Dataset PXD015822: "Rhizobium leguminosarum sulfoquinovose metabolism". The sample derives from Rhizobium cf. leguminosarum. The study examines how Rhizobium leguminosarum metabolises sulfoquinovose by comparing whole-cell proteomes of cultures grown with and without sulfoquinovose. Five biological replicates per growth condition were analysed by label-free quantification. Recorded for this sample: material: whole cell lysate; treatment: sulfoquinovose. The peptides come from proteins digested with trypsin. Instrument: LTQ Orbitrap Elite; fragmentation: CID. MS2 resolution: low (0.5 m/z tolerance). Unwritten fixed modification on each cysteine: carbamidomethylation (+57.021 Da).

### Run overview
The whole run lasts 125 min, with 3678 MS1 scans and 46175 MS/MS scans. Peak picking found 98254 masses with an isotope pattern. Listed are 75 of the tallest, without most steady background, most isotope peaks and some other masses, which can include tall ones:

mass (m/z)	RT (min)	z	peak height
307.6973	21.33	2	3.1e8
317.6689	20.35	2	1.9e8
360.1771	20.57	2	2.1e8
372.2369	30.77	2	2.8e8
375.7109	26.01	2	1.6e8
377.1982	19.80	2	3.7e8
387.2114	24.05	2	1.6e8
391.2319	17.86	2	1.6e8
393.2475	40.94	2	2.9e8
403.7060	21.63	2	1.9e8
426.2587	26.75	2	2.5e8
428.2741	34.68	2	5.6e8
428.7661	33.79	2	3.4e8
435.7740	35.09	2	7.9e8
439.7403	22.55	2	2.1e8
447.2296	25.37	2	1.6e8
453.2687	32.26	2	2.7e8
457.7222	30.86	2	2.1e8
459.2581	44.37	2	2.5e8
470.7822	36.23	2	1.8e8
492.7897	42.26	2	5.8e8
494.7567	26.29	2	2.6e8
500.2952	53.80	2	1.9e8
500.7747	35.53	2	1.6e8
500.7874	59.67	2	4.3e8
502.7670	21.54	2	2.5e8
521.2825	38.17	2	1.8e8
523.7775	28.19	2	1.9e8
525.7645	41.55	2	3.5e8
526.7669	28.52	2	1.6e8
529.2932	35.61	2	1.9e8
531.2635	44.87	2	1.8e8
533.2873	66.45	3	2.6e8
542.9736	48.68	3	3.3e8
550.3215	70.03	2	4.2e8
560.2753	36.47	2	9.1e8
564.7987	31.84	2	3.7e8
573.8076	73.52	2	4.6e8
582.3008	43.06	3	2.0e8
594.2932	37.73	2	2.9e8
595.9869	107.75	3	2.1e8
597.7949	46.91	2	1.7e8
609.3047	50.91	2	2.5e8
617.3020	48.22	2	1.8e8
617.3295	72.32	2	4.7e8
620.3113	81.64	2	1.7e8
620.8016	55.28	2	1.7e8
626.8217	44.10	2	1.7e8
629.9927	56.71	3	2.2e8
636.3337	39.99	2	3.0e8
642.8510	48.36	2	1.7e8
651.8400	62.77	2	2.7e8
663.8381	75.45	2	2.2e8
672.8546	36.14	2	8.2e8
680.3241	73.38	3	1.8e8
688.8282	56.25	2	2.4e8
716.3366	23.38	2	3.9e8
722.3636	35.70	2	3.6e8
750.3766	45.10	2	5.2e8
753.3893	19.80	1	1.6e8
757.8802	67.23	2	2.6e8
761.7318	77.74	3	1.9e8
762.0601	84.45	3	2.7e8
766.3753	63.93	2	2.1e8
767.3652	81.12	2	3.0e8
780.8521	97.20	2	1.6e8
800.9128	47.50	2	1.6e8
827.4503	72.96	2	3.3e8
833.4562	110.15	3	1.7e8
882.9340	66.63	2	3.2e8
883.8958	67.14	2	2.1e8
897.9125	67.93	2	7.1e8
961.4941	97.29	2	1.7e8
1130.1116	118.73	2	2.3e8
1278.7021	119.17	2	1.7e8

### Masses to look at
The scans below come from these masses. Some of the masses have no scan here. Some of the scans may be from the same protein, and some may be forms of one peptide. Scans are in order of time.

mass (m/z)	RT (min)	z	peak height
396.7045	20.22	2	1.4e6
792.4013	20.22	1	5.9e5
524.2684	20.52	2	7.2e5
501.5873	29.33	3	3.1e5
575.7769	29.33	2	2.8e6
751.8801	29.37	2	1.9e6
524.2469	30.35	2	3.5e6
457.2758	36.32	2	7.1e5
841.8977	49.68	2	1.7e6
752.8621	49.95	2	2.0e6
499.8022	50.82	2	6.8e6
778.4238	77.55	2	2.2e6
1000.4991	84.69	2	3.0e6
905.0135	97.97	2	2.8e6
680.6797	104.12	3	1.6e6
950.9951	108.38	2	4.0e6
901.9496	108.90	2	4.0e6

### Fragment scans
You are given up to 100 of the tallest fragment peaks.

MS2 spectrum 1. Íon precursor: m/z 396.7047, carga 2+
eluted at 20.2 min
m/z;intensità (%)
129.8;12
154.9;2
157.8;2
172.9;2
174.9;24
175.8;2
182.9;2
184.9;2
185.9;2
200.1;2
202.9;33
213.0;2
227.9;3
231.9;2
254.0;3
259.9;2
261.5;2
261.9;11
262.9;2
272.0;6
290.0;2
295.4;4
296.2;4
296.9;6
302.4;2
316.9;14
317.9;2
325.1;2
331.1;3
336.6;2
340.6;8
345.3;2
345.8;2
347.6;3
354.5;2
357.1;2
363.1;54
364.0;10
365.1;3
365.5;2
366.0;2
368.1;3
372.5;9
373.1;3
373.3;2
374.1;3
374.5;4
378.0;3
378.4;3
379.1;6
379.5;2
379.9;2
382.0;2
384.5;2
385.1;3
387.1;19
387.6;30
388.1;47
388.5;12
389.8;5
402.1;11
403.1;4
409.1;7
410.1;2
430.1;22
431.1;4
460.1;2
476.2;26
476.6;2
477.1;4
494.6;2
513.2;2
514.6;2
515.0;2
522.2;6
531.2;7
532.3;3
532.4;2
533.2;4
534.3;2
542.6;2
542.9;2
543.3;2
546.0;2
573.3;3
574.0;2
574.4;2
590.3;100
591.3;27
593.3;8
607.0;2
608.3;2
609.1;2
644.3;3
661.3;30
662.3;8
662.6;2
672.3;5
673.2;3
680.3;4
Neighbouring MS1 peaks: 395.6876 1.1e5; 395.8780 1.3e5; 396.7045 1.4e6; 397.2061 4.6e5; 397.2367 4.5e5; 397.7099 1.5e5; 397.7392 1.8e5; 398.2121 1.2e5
Putative peptide: MANITSR
Confidence: high
From: HAMP domain-containing protein (HLI17_04060, A0A7Y2R1A2, Rhizobium laguerreae)
Assignments: 261.9 is y2; 363.1 is y3; 476.2 is y4; 590.3 is y5; 661.3 is y6; 202.9 is b2; 316.9 is b3; 430.1 is b4; 531.2 is b5; 184.9 is b2-H2O; 402.1 is a4; 174.9 is a2 or y1; 388.1 is parent-H2O 2+; 364.0 is y3 isotope; 431.1 is b4 isotope; 532.3 is b5 isotope; 591.3 is y5 isotope; 662.3 is y6 isotope

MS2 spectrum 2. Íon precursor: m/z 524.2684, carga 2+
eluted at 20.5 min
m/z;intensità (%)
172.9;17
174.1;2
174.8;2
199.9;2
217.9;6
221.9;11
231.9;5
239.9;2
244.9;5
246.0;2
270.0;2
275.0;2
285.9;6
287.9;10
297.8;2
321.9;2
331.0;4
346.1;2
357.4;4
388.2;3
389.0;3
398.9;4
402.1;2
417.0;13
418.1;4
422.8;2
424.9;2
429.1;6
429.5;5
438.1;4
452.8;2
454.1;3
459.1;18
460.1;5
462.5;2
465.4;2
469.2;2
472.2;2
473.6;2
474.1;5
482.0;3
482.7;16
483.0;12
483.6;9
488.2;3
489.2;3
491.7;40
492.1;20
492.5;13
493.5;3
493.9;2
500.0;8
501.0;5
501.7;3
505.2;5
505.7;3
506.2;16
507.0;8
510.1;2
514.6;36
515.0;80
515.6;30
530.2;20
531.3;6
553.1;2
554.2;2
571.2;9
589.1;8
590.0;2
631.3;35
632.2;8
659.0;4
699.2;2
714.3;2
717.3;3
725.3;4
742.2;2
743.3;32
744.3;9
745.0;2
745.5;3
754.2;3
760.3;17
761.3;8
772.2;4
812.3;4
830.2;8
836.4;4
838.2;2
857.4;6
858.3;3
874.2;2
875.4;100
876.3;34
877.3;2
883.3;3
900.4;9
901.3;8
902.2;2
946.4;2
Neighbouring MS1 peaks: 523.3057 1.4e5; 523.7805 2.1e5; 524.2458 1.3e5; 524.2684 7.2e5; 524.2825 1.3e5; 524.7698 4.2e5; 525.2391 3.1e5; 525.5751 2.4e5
Putative peptide: TADETAGAIAK
Confidence: high
From: HAMP domain-containing protein (HLI17_04060, A0A7Y2R1A2, Rhizobium laguerreae)
Assignments: 217.9 is y2; 331.0 is y3; 402.1 is y4; 459.1 is y5; 530.2 is y6; 631.3 is y7; 760.3 is y8; 875.4 is y9; 172.9 is b2; 287.9 is b3; 417.0 is b4; 589.1 is b6; 717.3 is b8; 830.2 is b9; 901.3 is b10; 857.4 is y9-H2O; 398.9 is b4-H2O; 500.0 is b5-H2O; 571.2 is b6-H2O; 699.2 is b8-H2O; 812.3 is b9-H2O; 883.3 is b10-H2O; 515.0 is parent-H2O 2+; 418.1 is b4 isotope; 460.1 is y5 isotope; 531.3 is y6 isotope; 590.0 is b6 isotope; 632.2 is y7 isotope; 761.3 is y8 isotope; 876.3 is y9 isotope; 902.2 is b10 isotope

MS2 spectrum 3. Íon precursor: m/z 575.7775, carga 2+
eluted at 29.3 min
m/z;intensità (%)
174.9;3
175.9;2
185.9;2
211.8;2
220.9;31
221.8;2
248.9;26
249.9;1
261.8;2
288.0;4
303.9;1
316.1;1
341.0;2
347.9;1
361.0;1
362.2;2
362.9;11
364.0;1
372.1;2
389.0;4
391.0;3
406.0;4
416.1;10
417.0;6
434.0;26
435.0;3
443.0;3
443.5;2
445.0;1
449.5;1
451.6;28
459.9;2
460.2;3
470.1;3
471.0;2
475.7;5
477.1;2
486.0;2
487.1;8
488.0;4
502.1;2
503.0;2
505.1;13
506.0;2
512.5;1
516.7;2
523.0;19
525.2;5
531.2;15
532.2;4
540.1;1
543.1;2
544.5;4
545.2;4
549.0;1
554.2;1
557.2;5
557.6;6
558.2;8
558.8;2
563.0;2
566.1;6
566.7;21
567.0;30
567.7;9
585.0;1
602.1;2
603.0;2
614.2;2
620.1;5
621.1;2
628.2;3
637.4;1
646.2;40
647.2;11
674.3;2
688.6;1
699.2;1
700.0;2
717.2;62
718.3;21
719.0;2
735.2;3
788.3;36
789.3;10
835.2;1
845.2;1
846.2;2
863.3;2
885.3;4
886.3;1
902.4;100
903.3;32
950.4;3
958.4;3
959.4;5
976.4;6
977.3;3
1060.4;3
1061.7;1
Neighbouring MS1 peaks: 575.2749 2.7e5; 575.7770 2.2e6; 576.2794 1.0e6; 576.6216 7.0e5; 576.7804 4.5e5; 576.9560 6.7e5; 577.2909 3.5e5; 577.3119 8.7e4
Putative peptide: TFNAADDQIR
Confidence: high
From: HAMP domain-containing protein (HLI17_04060, A0A7Y2R1A2, Rhizobium laguerreae)
Assignments: 174.9 is y1; 288.0 is y2; 416.1 is y3; 531.2 is y4; 646.2 is y5; 717.2 is y6; 788.3 is y7; 902.4 is y8; 451.6 is y8 2+; 525.2 is y9 2+; 248.9 is b2; 362.9 is b3; 434.0 is b4; 505.1 is b5; 620.1 is b6; 735.2 is b7; 863.3 is b8; 976.4 is b9; 628.2 is y5-H2O; 885.3 is y8-NH3; 487.1 is b5-H2O; 603.0 is b6-NH3; 846.2 is b8-NH3; 958.4 is b9-H2O; 959.4 is b9-NH3; 220.9 is a2; 406.0 is a4; 567.0 is parent-H2O 2+; 364.0 is b3 isotope; 435.0 is b4 isotope; 506.0 is b5 isotope; 532.2 is y4 isotope; 621.1 is b6 isotope; 647.2 is y5 isotope; 718.3 is y6 isotope; 789.3 is y7 isotope; 886.3 is y8-NH3 isotope; 903.3 is y8 isotope; 977.3 is b9 isotope

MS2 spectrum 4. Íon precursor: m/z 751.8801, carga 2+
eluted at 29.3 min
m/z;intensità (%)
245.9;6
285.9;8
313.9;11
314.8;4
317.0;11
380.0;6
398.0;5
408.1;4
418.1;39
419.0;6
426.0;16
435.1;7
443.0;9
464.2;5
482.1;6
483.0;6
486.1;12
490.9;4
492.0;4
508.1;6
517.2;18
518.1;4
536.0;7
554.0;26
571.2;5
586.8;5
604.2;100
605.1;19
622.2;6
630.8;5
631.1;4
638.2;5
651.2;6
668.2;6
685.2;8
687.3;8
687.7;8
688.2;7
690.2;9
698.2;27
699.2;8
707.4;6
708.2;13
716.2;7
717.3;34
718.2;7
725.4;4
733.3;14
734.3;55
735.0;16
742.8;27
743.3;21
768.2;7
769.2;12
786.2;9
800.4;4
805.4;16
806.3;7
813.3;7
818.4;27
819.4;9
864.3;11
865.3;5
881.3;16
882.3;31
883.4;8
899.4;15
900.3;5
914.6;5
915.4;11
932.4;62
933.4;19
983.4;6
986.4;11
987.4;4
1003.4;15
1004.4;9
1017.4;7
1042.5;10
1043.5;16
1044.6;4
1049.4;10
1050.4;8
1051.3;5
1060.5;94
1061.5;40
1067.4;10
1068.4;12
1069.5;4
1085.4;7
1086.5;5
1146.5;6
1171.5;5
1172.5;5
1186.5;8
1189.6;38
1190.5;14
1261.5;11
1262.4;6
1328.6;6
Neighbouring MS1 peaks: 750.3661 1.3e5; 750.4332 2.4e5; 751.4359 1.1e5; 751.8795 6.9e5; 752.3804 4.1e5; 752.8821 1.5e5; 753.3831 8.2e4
Putative peptide: AGNAEGANTISVTAAR
Confidence: high
From: HAMP domain-containing protein (HLI17_04060, A0A7Y2R1A2, Rhizobium laguerreae)
Assignments: 245.9 is y2; 317.0 is y3; 418.1 is y4; 517.2 is y5; 604.2 is y6; 717.3 is y7; 818.4 is y8; 932.4 is y9; 1003.4 is y10; 1060.5 is y11; 1189.6 is y12; 630.8 is y13 2+; 687.7 is y14 2+; 716.2 is y15 2+; 443.0 is b5; 571.2 is b7; 685.2 is b8; 786.2 is b9; 899.4 is b10; 986.4 is b11; 1085.4 is b12; 1186.5 is b13; 1328.6 is b15; 800.4 is y8-H2O; 915.4 is y9-NH3; 1042.5 is y11-H2O; 1171.5 is y12-H2O; 1172.5 is y12-NH3; 426.0 is b5-NH3; 482.1 is b6-H2O; 483.0 is b6-NH3; 554.0 is b7-NH3; 668.2 is b8-NH3; 768.2 is b9-H2O; 769.2 is b9-NH3; 881.3 is b10-H2O; 882.3 is b10-NH3; 1067.4 is b12-H2O; 1068.4 is b12-NH3; 742.8 is parent-H2O 2+; 419.0 is y4 isotope; 518.1 is y5 isotope; 605.1 is y6 isotope; 718.2 is y7 isotope; 819.4 is y8 isotope; 883.4 is b10-NH3 isotope; 900.3 is b10 isotope; 933.4 is y9 isotope; 987.4 is b11 isotope; 1004.4 is y10 isotope; 1061.5 is y11 isotope; 1069.5 is b12-NH3 isotope; 1086.5 is b12 isotope; 1190.5 is y12 isotope

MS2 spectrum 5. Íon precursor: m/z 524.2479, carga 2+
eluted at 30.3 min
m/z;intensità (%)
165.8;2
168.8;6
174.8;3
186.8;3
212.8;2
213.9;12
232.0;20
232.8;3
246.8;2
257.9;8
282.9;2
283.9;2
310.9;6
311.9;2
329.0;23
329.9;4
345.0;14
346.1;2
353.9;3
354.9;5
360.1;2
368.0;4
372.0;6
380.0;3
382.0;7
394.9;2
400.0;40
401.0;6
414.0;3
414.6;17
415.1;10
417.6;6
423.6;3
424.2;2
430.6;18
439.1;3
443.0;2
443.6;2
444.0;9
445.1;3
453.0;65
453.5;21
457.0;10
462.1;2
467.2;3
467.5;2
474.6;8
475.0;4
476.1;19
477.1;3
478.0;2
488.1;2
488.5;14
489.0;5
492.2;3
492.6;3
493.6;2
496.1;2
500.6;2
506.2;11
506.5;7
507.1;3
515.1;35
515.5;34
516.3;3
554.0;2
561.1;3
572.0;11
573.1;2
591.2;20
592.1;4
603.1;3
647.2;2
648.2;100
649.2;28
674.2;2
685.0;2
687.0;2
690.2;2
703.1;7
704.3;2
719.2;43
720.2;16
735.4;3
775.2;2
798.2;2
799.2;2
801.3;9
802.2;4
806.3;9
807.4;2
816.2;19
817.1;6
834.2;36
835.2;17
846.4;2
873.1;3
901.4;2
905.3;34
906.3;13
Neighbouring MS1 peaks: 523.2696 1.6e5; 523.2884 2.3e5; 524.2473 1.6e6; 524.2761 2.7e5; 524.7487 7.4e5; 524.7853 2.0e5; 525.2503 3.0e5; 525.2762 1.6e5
Putative peptide: AAADAGDMLGR
Confidence: high
From: HAMP domain-containing protein (HLI17_04060, A0A7Y2R1A2, Rhizobium laguerreae)
Assignments: 232.0 is y2; 345.0 is y3; 476.1 is y4; 591.2 is y5; 648.2 is y6; 719.2 is y7; 834.2 is y8; 905.3 is y9; 453.0 is y9 2+; 488.5 is y10 2+; 213.9 is b3; 329.0 is b4; 400.0 is b5; 457.0 is b6; 572.0 is b7; 703.1 is b8; 816.2 is b9; 873.1 is b10; 444.0 is y9-H2O 2+; 310.9 is b4-H2O; 382.0 is b5-H2O; 439.1 is b6-H2O; 554.0 is b7-H2O; 798.2 is b9-H2O; 515.1 is parent-H2O 2+; 401.0 is b5 isotope; 477.1 is y4 isotope; 592.1 is y5 isotope; 649.2 is y6 isotope; 704.3 is b8 isotope; 720.2 is y7 isotope; 835.2 is y8 isotope; 906.3 is y9 isotope

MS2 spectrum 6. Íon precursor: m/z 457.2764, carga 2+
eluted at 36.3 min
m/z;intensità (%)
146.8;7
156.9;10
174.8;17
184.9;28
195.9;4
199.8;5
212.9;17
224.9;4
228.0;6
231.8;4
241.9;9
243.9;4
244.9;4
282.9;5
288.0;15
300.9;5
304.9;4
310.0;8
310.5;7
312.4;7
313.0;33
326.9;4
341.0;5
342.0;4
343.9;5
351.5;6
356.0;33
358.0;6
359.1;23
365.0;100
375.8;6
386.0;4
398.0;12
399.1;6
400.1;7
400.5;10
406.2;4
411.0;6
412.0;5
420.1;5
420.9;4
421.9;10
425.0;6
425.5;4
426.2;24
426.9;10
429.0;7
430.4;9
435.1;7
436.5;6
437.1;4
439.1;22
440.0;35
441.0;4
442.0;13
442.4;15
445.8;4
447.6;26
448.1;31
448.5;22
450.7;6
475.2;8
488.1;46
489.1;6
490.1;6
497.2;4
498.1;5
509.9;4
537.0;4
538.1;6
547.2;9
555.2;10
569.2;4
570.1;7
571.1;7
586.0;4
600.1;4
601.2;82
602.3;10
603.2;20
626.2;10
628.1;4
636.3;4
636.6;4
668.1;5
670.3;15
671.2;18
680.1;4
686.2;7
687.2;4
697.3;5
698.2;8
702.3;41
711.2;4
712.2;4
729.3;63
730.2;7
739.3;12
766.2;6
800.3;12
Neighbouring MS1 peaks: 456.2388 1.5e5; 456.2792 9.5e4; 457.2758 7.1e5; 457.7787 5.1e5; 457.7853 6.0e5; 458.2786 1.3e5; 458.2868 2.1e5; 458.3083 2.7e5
Putative peptide: IAQLEAIR
Confidence: high
From: HAMP domain-containing protein (HLI17_04060, A0A7Y2R1A2, Rhizobium laguerreae)
Assignments: 288.0 is y2; 359.1 is y3; 488.1 is y4; 601.2 is y5; 729.3 is y6; 365.0 is y6 2+; 800.3 is y7; 400.5 is y7 2+; 184.9 is b2; 313.0 is b3; 426.2 is b4; 555.2 is b5; 626.2 is b6; 739.3 is b7; 538.1 is b5-NH3; 448.1 is parent-H2O 2+; 489.1 is y4 isotope; 602.3 is y5 isotope; 730.2 is y6 isotope

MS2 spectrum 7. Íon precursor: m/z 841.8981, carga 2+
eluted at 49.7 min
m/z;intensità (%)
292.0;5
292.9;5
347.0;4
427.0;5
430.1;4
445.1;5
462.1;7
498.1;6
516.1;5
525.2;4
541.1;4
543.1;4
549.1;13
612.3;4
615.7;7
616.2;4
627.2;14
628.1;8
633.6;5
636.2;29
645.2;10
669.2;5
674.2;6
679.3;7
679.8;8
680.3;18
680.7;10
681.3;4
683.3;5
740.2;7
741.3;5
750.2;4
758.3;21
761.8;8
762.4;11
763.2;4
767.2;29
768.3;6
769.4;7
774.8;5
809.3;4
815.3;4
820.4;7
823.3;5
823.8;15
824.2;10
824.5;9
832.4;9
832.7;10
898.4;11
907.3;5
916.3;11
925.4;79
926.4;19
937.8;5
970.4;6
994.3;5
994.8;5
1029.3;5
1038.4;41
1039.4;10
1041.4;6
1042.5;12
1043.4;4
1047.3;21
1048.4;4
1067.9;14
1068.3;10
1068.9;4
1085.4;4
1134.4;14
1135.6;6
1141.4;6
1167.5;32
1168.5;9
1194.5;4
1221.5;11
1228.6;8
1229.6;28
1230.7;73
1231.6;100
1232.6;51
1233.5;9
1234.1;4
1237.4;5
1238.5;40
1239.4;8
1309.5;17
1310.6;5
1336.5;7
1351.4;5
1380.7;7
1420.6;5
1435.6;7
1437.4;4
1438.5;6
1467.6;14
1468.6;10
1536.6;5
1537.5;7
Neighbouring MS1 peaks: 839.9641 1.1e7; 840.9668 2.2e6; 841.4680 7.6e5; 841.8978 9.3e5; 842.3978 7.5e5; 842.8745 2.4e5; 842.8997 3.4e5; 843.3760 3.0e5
Putative peptide: SQSAAAEISAMSSDTVK
Confidence: high
From: a variant or close relative of HAMP domain-containing protein (HLI17_04060, A0A7Y2R1A2, Rhizobium laguerreae)
Assignments: 462.1 is y4; 549.1 is y5; 636.2 is y6; 767.2 is y7; 925.4 is y9; 1038.4 is y10; 1167.5 is y11; 1238.5 is y12; 1309.5 is y13; 1380.7 is y14; 1467.6 is y15; 516.1 is b6; 645.2 is b7; 758.3 is b8; 916.3 is b10; 1047.3 is b11; 1134.4 is b12; 1221.5 is b13; 1336.5 is b14; 1437.4 is b15; 1536.6 is b16; 750.2 is y7-NH3; 820.4 is y8-H2O; 907.3 is y9-H2O; 427.0 is b5-H2O; 498.1 is b6-H2O; 627.2 is b7-H2O; 740.2 is b8-H2O; 898.4 is b10-H2O; 1029.3 is b11-H2O; 1420.6 is b15-NH3; 832.7 is parent-H2O 2+; 768.3 is y7 isotope; 926.4 is y9 isotope; 1039.4 is y10 isotope; 1048.4 is b11 isotope; 1135.6 is b12 isotope; 1168.5 is y11 isotope; 1239.4 is y12 isotope; 1310.6 is y13 isotope; 1468.6 is y15 isotope

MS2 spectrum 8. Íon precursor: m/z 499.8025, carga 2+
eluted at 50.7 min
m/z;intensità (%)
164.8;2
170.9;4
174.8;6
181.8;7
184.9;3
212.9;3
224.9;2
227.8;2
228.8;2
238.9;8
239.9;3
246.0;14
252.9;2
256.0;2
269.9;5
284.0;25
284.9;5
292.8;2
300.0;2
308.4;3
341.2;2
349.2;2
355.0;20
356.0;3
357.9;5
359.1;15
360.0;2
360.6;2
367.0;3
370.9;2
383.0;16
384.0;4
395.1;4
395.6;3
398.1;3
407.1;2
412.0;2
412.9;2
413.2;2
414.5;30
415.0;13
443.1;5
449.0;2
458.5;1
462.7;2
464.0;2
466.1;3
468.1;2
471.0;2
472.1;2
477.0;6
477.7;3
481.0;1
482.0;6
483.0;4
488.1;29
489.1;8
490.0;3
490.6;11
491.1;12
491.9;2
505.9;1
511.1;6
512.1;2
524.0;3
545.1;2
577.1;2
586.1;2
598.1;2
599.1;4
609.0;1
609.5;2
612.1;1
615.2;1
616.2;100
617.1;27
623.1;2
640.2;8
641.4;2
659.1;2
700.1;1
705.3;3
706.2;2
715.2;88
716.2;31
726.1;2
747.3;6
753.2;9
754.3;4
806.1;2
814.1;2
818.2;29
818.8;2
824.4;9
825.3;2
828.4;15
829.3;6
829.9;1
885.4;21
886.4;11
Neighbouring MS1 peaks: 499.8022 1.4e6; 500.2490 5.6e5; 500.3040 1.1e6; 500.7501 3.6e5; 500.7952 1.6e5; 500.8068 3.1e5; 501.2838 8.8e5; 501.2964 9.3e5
Putative peptide: IGIVQEIAR
Confidence: high
From: HAMP domain-containing protein (HLI17_04060, A0A7Y2R1A2, Rhizobium laguerreae)
Assignments: 174.8 is y1; 246.0 is y2; 359.1 is y3; 488.1 is y4; 616.2 is y5; 715.2 is y6; 828.4 is y7; 414.5 is y7 2+; 885.4 is y8; 443.1 is y8 2+; 170.9 is b2; 284.0 is b3; 383.0 is b4; 511.1 is b5; 640.2 is b6; 753.2 is b7; 824.4 is b8; 598.1 is y5-H2O; 599.1 is y5-NH3; 490.6 is parent-H2O 2+; 360.0 is y3 isotope; 384.0 is b4 isotope; 489.1 is y4 isotope; 512.1 is b5 isotope; 617.1 is y5 isotope; 641.4 is b6 isotope; 716.2 is y6 isotope; 754.3 is b7 isotope; 825.3 is b8 isotope; 829.3 is y7 isotope; 886.4 is y8 isotope

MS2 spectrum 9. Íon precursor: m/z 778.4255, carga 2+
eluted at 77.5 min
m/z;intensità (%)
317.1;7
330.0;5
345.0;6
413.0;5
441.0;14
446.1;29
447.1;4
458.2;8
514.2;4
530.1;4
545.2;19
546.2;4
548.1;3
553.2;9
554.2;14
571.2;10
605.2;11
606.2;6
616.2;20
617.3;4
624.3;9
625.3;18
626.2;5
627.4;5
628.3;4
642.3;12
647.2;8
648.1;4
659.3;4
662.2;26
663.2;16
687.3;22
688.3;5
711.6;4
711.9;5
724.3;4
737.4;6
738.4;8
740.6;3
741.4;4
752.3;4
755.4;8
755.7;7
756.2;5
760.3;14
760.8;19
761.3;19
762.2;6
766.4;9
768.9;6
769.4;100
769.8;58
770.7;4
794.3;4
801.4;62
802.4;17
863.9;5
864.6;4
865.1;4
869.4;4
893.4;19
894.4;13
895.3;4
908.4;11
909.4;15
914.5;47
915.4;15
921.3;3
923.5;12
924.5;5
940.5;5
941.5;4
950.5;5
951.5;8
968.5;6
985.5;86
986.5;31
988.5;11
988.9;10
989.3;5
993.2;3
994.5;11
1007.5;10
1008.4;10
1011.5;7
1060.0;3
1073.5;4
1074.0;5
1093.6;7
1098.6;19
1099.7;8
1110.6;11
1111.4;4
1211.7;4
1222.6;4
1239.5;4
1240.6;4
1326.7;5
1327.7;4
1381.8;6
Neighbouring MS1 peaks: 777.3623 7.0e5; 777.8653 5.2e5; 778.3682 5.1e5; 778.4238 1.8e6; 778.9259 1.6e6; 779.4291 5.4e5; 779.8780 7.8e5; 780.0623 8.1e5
Putative peptide: QTDLLALNAAVEAAR
Confidence: high
From: HAMP domain-containing protein (HLI17_04060, A0A7Y2R1A2, Rhizobium laguerreae)
Assignments: 446.1 is y4; 545.2 is y5; 616.2 is y6; 687.3 is y7; 801.4 is y8; 914.5 is y9; 985.5 is y10; 1098.6 is y11; 1211.7 is y12; 1326.7 is y13; 345.0 is b3; 458.2 is b4; 571.2 is b5; 642.3 is b6; 755.4 is b7; 869.4 is b8; 940.5 is b9; 1011.5 is b10; 1110.6 is b11; 1239.5 is b12; 1381.8 is b14; 968.5 is y10-NH3; 553.2 is b5-H2O; 554.2 is b5-NH3; 624.3 is b6-H2O; 625.3 is b6-NH3; 737.4 is b7-H2O; 738.4 is b7-NH3; 923.5 is b9-NH3; 994.5 is b10-NH3; 1093.6 is b11-NH3; 1222.6 is b12-NH3; 769.4 is parent-H2O 2+; 447.1 is y4 isotope; 546.2 is y5 isotope; 617.3 is y6 isotope; 626.2 is b6-NH3 isotope; 688.3 is y7 isotope; 802.4 is y8 isotope; 915.4 is y9 isotope; 924.5 is b9-NH3 isotope; 986.5 is y10 isotope; 1099.7 is y11 isotope; 1111.4 is b11 isotope; 1240.6 is b12 isotope; 1327.7 is y13 isotope

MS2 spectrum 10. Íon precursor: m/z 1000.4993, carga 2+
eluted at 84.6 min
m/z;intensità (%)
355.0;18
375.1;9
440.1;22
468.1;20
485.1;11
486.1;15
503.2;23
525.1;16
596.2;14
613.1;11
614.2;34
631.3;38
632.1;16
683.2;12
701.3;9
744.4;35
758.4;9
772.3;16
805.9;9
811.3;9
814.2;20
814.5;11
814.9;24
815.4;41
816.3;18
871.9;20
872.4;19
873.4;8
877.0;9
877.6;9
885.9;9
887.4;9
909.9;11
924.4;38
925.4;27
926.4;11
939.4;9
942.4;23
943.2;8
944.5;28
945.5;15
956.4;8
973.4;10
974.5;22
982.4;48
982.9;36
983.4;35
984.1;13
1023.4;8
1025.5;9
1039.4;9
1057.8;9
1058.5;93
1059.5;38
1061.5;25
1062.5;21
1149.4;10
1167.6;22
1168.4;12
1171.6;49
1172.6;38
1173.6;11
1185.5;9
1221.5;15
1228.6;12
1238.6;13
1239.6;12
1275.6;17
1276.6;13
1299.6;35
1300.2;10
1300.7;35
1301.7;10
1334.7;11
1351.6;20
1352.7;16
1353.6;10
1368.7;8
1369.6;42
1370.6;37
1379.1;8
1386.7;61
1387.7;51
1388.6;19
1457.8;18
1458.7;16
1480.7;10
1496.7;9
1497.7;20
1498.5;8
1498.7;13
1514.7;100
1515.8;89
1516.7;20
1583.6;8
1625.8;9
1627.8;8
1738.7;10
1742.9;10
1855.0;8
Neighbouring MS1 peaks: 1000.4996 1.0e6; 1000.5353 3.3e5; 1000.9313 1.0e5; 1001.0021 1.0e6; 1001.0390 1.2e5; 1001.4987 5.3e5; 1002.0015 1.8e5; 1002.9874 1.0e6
Putative peptide: EQDIGASQINEAIQQLDK
Confidence: high
From: a variant or close relative of HAMP domain-containing protein (HLI17_04060, A0A7Y2R1A2, Rhizobium laguerreae)
Assignments: 375.1 is y3; 503.2 is y4; 631.3 is y5; 744.4 is y6; 815.4 is y7; 944.5 is y8; 1058.5 is y9; 1171.6 is y10; 1299.6 is y11; 1386.7 is y12; 1457.8 is y13; 1514.7 is y14; 1627.8 is y15; 814.5 is y15 2+; 1742.9 is y16; 871.9 is y16 2+; 486.1 is b4; 614.2 is b6; 701.3 is b7; 942.4 is b9; 1185.5 is b11; 1369.6 is b13; 1625.8 is b15; 1738.7 is b16; 1496.7 is y14-H2O; 355.0 is b3-H2O; 468.1 is b4-H2O; 525.1 is b5-H2O; 596.2 is b6-H2O; 683.2 is b7-H2O; 811.3 is b8-H2O; 924.4 is b9-H2O; 1039.4 is b10-NH3; 1167.6 is b11-H2O; 1238.6 is b12-H2O; 1351.6 is b13-H2O; 1480.7 is b14-NH3; 1497.7 is b14 or y14-NH3; 632.1 is y5 isotope; 816.3 is y7 isotope; 925.4 is b9-H2O isotope; 943.2 is b9 isotope; 945.5 is y8 isotope; 1059.5 is y9 isotope; 1172.6 is y10 isotope; 1239.6 is b12-H2O isotope; 1352.7 is b13-H2O isotope; 1370.6 is b13 isotope; 1387.7 is y12 isotope; 1458.7 is y13 isotope; 1515.8 is y14 isotope

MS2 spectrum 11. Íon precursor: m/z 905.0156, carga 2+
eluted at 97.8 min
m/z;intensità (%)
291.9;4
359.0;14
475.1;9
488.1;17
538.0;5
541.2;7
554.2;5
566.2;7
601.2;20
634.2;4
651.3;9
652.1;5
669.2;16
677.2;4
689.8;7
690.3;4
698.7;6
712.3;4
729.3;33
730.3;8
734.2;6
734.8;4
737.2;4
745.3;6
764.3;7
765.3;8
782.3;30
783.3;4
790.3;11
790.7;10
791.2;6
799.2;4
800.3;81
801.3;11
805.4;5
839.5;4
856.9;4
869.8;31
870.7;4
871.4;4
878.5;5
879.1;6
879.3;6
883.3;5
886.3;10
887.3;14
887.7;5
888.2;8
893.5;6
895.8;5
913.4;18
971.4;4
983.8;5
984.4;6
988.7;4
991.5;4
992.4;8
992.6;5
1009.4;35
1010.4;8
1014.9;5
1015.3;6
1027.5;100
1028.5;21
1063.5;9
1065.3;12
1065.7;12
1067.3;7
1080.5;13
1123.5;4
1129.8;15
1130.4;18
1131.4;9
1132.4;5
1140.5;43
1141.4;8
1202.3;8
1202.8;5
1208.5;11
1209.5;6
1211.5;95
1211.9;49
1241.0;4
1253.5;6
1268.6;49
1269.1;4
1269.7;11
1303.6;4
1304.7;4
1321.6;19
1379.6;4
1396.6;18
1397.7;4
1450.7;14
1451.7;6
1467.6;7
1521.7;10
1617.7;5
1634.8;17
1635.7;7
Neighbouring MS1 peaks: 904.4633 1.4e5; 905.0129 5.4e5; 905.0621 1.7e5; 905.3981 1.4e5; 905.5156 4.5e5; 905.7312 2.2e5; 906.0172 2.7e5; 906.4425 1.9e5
Against scan 6, the neutral mass is about 895.48 Da heavier. Shared peaks include that scan's y3, y4, y5, y6 and y7. Shifted by that mass: scan 6's b2 to 1080.5 (b10 here), b3 to 1208.5 (b11 here), b4 to 1321.6 (b12 here), b5 to 1450.7 (b13 here), b6 to 1521.7 (b14 here).
Putative peptide: LDLAQQINIAQLEAIR
Confidence: high
From: HAMP domain-containing protein (HLI17_04060, A0A7Y2R1A2, Rhizobium laguerreae)
Assignments: 359.0 is y3; 488.1 is y4; 601.2 is y5; 729.3 is y6; 800.3 is y7; 913.4 is y8; 1027.5 is y9; 1140.5 is y10; 1268.6 is y11; 1396.6 is y12; 698.7 is y12 2+; 1467.6 is y13; 790.7 is y14 2+; 541.2 is b5; 669.2 is b6; 782.3 is b7; 1009.4 is b9; 1080.5 is b10; 1208.5 is b11; 1321.6 is b12; 1450.7 is b13; 1521.7 is b14; 1634.8 is b15; 712.3 is y6-NH3; 1123.5 is y10-NH3; 1379.6 is y12-NH3; 651.3 is b6-H2O; 764.3 is b7-H2O; 765.3 is b7-NH3; 878.5 is b8-H2O; 879.3 is b8-NH3; 991.5 is b9-H2O; 992.4 is b9-NH3; 1063.5 is b10-NH3; 1303.6 is b12-H2O; 1617.7 is b15-NH3; 730.3 is y6 isotope; 801.3 is y7 isotope; 1028.5 is y9 isotope; 1141.4 is y10 isotope; 1209.5 is b11 isotope; 1397.7 is y12 isotope; 1451.7 is b13 isotope; 1635.7 is b15 isotope

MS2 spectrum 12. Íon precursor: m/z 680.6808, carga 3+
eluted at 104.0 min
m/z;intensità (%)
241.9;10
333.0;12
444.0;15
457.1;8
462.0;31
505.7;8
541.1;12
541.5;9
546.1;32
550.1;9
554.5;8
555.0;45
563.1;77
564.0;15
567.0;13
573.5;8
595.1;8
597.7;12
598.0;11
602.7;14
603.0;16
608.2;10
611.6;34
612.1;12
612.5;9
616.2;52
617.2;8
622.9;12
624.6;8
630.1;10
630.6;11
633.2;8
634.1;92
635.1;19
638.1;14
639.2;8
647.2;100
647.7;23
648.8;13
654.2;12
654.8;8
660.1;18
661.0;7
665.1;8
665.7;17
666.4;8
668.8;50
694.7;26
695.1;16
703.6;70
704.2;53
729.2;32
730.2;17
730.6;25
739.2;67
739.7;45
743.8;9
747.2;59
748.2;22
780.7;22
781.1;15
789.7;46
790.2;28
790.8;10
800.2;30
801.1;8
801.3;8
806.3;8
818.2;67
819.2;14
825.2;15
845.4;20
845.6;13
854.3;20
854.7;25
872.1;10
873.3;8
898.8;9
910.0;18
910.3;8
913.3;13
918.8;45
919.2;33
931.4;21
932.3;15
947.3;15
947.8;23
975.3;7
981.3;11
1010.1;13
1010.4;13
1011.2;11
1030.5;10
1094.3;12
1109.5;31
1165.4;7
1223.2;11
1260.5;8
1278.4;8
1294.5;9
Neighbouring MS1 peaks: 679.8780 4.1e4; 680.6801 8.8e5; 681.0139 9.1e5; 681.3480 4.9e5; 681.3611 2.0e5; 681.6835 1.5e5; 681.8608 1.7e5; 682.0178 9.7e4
Putative peptide: KDFTDAFGQVLALATEEGK
Confidence: high
From: HAMP domain-containing protein (HLI17_04060, A0A7Y2R1A2, Rhizobium laguerreae)
Assignments: 333.0 is y3; 462.0 is y4; 563.1 is y5; 634.1 is y6; 747.2 is y7; 818.2 is y8; 931.4 is y9; 1030.5 is y10; 608.2 is y12 2+; 898.8 is y17 2+; 825.2 is b7; 1010.4 is b9; 505.7 is b9 2+; 1109.5 is b10; 555.0 is b10 2+; 611.6 is b11 2+; 647.2 is b12 2+; 703.6 is b13 2+; 739.2 is b14 2+; 789.7 is b15 2+; 854.3 is b16 2+; 918.8 is b17 2+; 616.2 is y6-H2O; 729.2 is y7-H2O; 457.1 is y9-H2O 2+; 660.1 is b6-H2O; 602.7 is b11-H2O 2+; 845.4 is b16-H2O 2+; 910.0 is b17-H2O 2+; 546.1 is b10-H2O 2+ or y5-NH3; 947.3 is b18 2+ or y18-H2O 2+; 564.0 is y5 isotope; 635.1 is y6 isotope; 661.0 is b6-H2O isotope; 748.2 is y7 isotope; 819.2 is y8 isotope; 932.3 is y9 isotope

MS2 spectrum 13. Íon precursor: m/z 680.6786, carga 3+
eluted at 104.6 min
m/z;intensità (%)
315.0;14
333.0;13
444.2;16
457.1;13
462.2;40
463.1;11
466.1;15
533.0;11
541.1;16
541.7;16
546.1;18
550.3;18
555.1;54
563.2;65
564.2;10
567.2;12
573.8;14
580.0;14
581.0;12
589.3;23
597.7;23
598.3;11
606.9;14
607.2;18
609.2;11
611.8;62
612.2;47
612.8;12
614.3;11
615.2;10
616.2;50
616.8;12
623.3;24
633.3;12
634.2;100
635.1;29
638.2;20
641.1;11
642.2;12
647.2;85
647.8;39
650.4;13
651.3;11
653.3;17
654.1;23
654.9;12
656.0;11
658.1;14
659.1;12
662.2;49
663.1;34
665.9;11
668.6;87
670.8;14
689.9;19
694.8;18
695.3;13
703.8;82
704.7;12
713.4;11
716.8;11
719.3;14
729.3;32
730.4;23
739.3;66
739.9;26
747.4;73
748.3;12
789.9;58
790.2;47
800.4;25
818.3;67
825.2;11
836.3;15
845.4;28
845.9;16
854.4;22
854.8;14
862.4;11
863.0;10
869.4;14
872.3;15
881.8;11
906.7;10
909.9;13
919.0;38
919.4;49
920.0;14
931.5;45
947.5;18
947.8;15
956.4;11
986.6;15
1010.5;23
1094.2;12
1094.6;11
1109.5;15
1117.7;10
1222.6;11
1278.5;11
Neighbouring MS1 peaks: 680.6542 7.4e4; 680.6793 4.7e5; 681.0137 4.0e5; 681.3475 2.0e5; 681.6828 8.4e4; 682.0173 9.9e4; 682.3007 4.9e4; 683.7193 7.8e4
The same precursor as scan 12. Shared peaks include scan 12's b15 2+, y3, y4, y5, y6, y7, y8 and y9.
Putative peptide: KDFTDAFGQVLALATEEGK
Confidence: high
From: HAMP domain-containing protein (HLI17_04060, A0A7Y2R1A2, Rhizobium laguerreae)
Assignments: 333.0 is y3; 462.2 is y4; 563.2 is y5; 634.2 is y6; 747.4 is y7; 818.3 is y8; 931.5 is y9; 580.0 is y11 2+; 956.4 is y18 2+; 607.2 is b5; 1010.5 is b9; 1109.5 is b10; 555.1 is b10 2+; 1222.6 is b11; 611.8 is b11 2+; 647.2 is b12 2+; 703.8 is b13 2+; 739.3 is b14 2+; 789.9 is b15 2+; 919.4 is b17 2+; 444.2 is y4-H2O; 800.4 is y8-H2O; 546.1 is y5-NH3 or b10-H2O 2+; 825.2 is b7 or y16 2+; 854.4 is b16 2+ or a8; 947.5 is b18 2+ or y18-H2O 2+; 463.1 is y4 isotope; 564.2 is y5 isotope; 635.1 is y6 isotope; 748.3 is y7 isotope

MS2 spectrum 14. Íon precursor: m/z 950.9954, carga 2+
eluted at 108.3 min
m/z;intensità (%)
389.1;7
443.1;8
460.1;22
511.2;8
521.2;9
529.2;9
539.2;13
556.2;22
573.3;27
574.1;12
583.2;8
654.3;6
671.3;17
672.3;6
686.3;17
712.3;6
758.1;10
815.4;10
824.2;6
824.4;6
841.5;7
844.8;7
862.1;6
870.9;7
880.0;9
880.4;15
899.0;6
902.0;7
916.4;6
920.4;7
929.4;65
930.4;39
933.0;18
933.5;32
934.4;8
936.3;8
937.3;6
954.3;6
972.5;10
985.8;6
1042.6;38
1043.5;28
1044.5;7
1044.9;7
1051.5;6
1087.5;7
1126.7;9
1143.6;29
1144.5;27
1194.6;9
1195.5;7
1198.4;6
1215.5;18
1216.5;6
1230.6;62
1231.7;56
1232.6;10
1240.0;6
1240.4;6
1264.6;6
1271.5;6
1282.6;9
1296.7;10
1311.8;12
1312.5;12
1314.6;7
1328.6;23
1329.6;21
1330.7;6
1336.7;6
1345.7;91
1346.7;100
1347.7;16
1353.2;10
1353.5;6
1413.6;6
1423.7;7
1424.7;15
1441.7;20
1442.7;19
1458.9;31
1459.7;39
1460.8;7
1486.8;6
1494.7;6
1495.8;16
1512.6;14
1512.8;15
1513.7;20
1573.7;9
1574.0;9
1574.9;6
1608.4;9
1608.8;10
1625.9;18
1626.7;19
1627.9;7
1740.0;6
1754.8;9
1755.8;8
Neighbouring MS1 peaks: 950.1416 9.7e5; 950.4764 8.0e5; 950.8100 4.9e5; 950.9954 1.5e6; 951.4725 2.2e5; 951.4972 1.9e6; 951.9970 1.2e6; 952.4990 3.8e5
Putative peptide: AAANDIDSTLNEILALEK
Confidence: high
From: HAMP domain-containing protein (HLI17_04060, A0A7Y2R1A2, Rhizobium laguerreae)
Assignments: 389.1 is y3; 460.1 is y4; 573.3 is y5; 686.3 is y6; 815.4 is y7; 929.4 is y8; 1042.6 is y9; 1143.6 is y10; 1230.6 is y11; 1345.7 is y12; 1458.9 is y13; 1573.7 is y14; 880.4 is y16 2+; 443.1 is b5; 556.2 is b6; 671.3 is b7; 972.5 is b10; 1215.5 is b12; 1441.7 is b14; 1512.8 is b15; 1625.9 is b16; 1754.8 is b17; 870.9 is y16-H2O 2+; 539.2 is b6-NH3; 654.3 is b7-NH3; 954.3 is b10-H2O; 1198.4 is b12-NH3; 1423.7 is b14-H2O; 1424.7 is b14-NH3; 1494.7 is b15-H2O; 1608.8 is b16-NH3; 1328.6 is b13 or y12-NH3; 574.1 is y5 isotope; 672.3 is b7 isotope; 930.4 is y8 isotope; 1043.5 is y9 isotope; 1216.5 is b12 isotope; 1231.7 is y11 isotope; 1442.7 is b14 isotope; 1626.7 is b16 isotope; 1755.8 is b17 isotope

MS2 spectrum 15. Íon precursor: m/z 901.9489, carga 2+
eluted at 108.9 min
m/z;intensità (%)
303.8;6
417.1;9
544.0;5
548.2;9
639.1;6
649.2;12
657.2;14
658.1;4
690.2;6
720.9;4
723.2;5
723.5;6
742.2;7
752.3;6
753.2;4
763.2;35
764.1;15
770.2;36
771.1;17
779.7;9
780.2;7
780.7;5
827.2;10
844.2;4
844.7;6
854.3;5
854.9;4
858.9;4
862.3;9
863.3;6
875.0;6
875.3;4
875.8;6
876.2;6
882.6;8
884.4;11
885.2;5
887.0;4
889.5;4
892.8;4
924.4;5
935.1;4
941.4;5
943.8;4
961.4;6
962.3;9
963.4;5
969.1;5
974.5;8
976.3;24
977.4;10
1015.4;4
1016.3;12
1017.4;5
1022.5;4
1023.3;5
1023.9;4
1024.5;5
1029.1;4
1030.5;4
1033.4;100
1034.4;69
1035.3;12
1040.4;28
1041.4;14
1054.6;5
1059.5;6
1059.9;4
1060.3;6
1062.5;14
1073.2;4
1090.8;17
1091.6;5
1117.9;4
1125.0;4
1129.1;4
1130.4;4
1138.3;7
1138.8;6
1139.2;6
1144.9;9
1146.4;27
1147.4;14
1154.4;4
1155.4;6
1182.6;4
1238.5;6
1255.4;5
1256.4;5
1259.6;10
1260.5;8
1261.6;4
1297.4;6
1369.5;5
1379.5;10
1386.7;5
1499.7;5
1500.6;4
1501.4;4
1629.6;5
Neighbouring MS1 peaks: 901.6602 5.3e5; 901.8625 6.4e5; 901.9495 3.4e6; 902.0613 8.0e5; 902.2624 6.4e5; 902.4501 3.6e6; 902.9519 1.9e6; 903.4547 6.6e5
Putative peptide: DEIGELLGNVNTMIER
Confidence: high
From: HAMP domain-containing protein (HLI17_04060, A0A7Y2R1A2, Rhizobium laguerreae)
Assignments: 417.1 is y3; 548.2 is y4; 649.2 is y5; 763.2 is y6; 862.3 is y7; 976.3 is y8; 1033.4 is y9; 1146.4 is y10; 1259.6 is y11; 723.2 is y13 2+; 779.7 is y14 2+; 657.2 is b6; 770.2 is b7; 827.2 is b8; 941.4 is b9; 1040.4 is b10; 1154.4 is b11; 1255.4 is b12; 1386.7 is b13; 1499.7 is b14; 1015.4 is y9-H2O; 1016.3 is y9-NH3; 639.1 is b6-H2O; 752.3 is b7-H2O; 924.4 is b9-NH3; 1023.3 is b10-NH3; 1238.5 is b12-NH3; 1369.5 is b13-NH3; 742.2 is a7; 658.1 is b6 isotope; 764.1 is y6 isotope; 771.1 is b7 isotope; 863.3 is y7 isotope; 977.4 is y8 isotope; 1017.4 is y9-NH3 isotope; 1034.4 is y9 isotope; 1041.4 is b10 isotope; 1147.4 is y10 isotope; 1256.4 is b12 isotope; 1260.5 is y11 isotope; 1500.6 is b14 isotope

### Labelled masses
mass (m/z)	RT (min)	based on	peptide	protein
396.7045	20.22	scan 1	MANITSR	HAMP domain-containing protein (A0A7Y2R1A2)
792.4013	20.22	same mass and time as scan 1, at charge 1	MANITSR	HAMP domain-containing protein (A0A7Y2R1A2)
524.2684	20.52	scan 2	TADETAGAIAK	HAMP domain-containing protein (A0A7Y2R1A2)
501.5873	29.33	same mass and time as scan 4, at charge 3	AGNAEGANTISVTAAR	HAMP domain-containing protein (A0A7Y2R1A2)
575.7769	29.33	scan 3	TFNAADDQIR	HAMP domain-containing protein (A0A7Y2R1A2)
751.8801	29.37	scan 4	AGNAEGANTISVTAAR	HAMP domain-containing protein (A0A7Y2R1A2)
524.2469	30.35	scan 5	AAADAGDMLGR	HAMP domain-containing protein (A0A7Y2R1A2)
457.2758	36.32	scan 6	IAQLEAIR	HAMP domain-containing protein (A0A7Y2R1A2)
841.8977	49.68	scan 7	SQSAAAEISAMSSDTVK	a variant or close relative of HAMP domain-containing protein (A0A7Y2R1A2)
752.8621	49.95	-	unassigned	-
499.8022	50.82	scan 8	IGIVQEIAR	HAMP domain-containing protein (A0A7Y2R1A2)
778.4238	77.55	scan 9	QTDLLALNAAVEAAR	HAMP domain-containing protein (A0A7Y2R1A2)
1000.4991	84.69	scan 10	EQDIGASQINEAIQQLDK	a variant or close relative of HAMP domain-containing protein (A0A7Y2R1A2)
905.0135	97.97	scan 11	LDLAQQINIAQLEAIR	HAMP domain-containing protein (A0A7Y2R1A2)
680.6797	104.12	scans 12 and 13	KDFTDAFGQVLALATEEGK	HAMP domain-containing protein (A0A7Y2R1A2)
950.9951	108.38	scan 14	AAANDIDSTLNEILALEK	HAMP domain-containing protein (A0A7Y2R1A2)
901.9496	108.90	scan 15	DEIGELLGNVNTMIER	HAMP domain-containing protein (A0A7Y2R1A2)

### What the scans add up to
- Scans 1, 2, 3, 4, 5, 6, 7, 8, 9, 10, 11, 12, 13, 14 and 15: 14 peptides of HAMP domain-containing protein (HLI17_04060, A0A7Y2R1A2, Rhizobium laguerreae) or of its close relatives.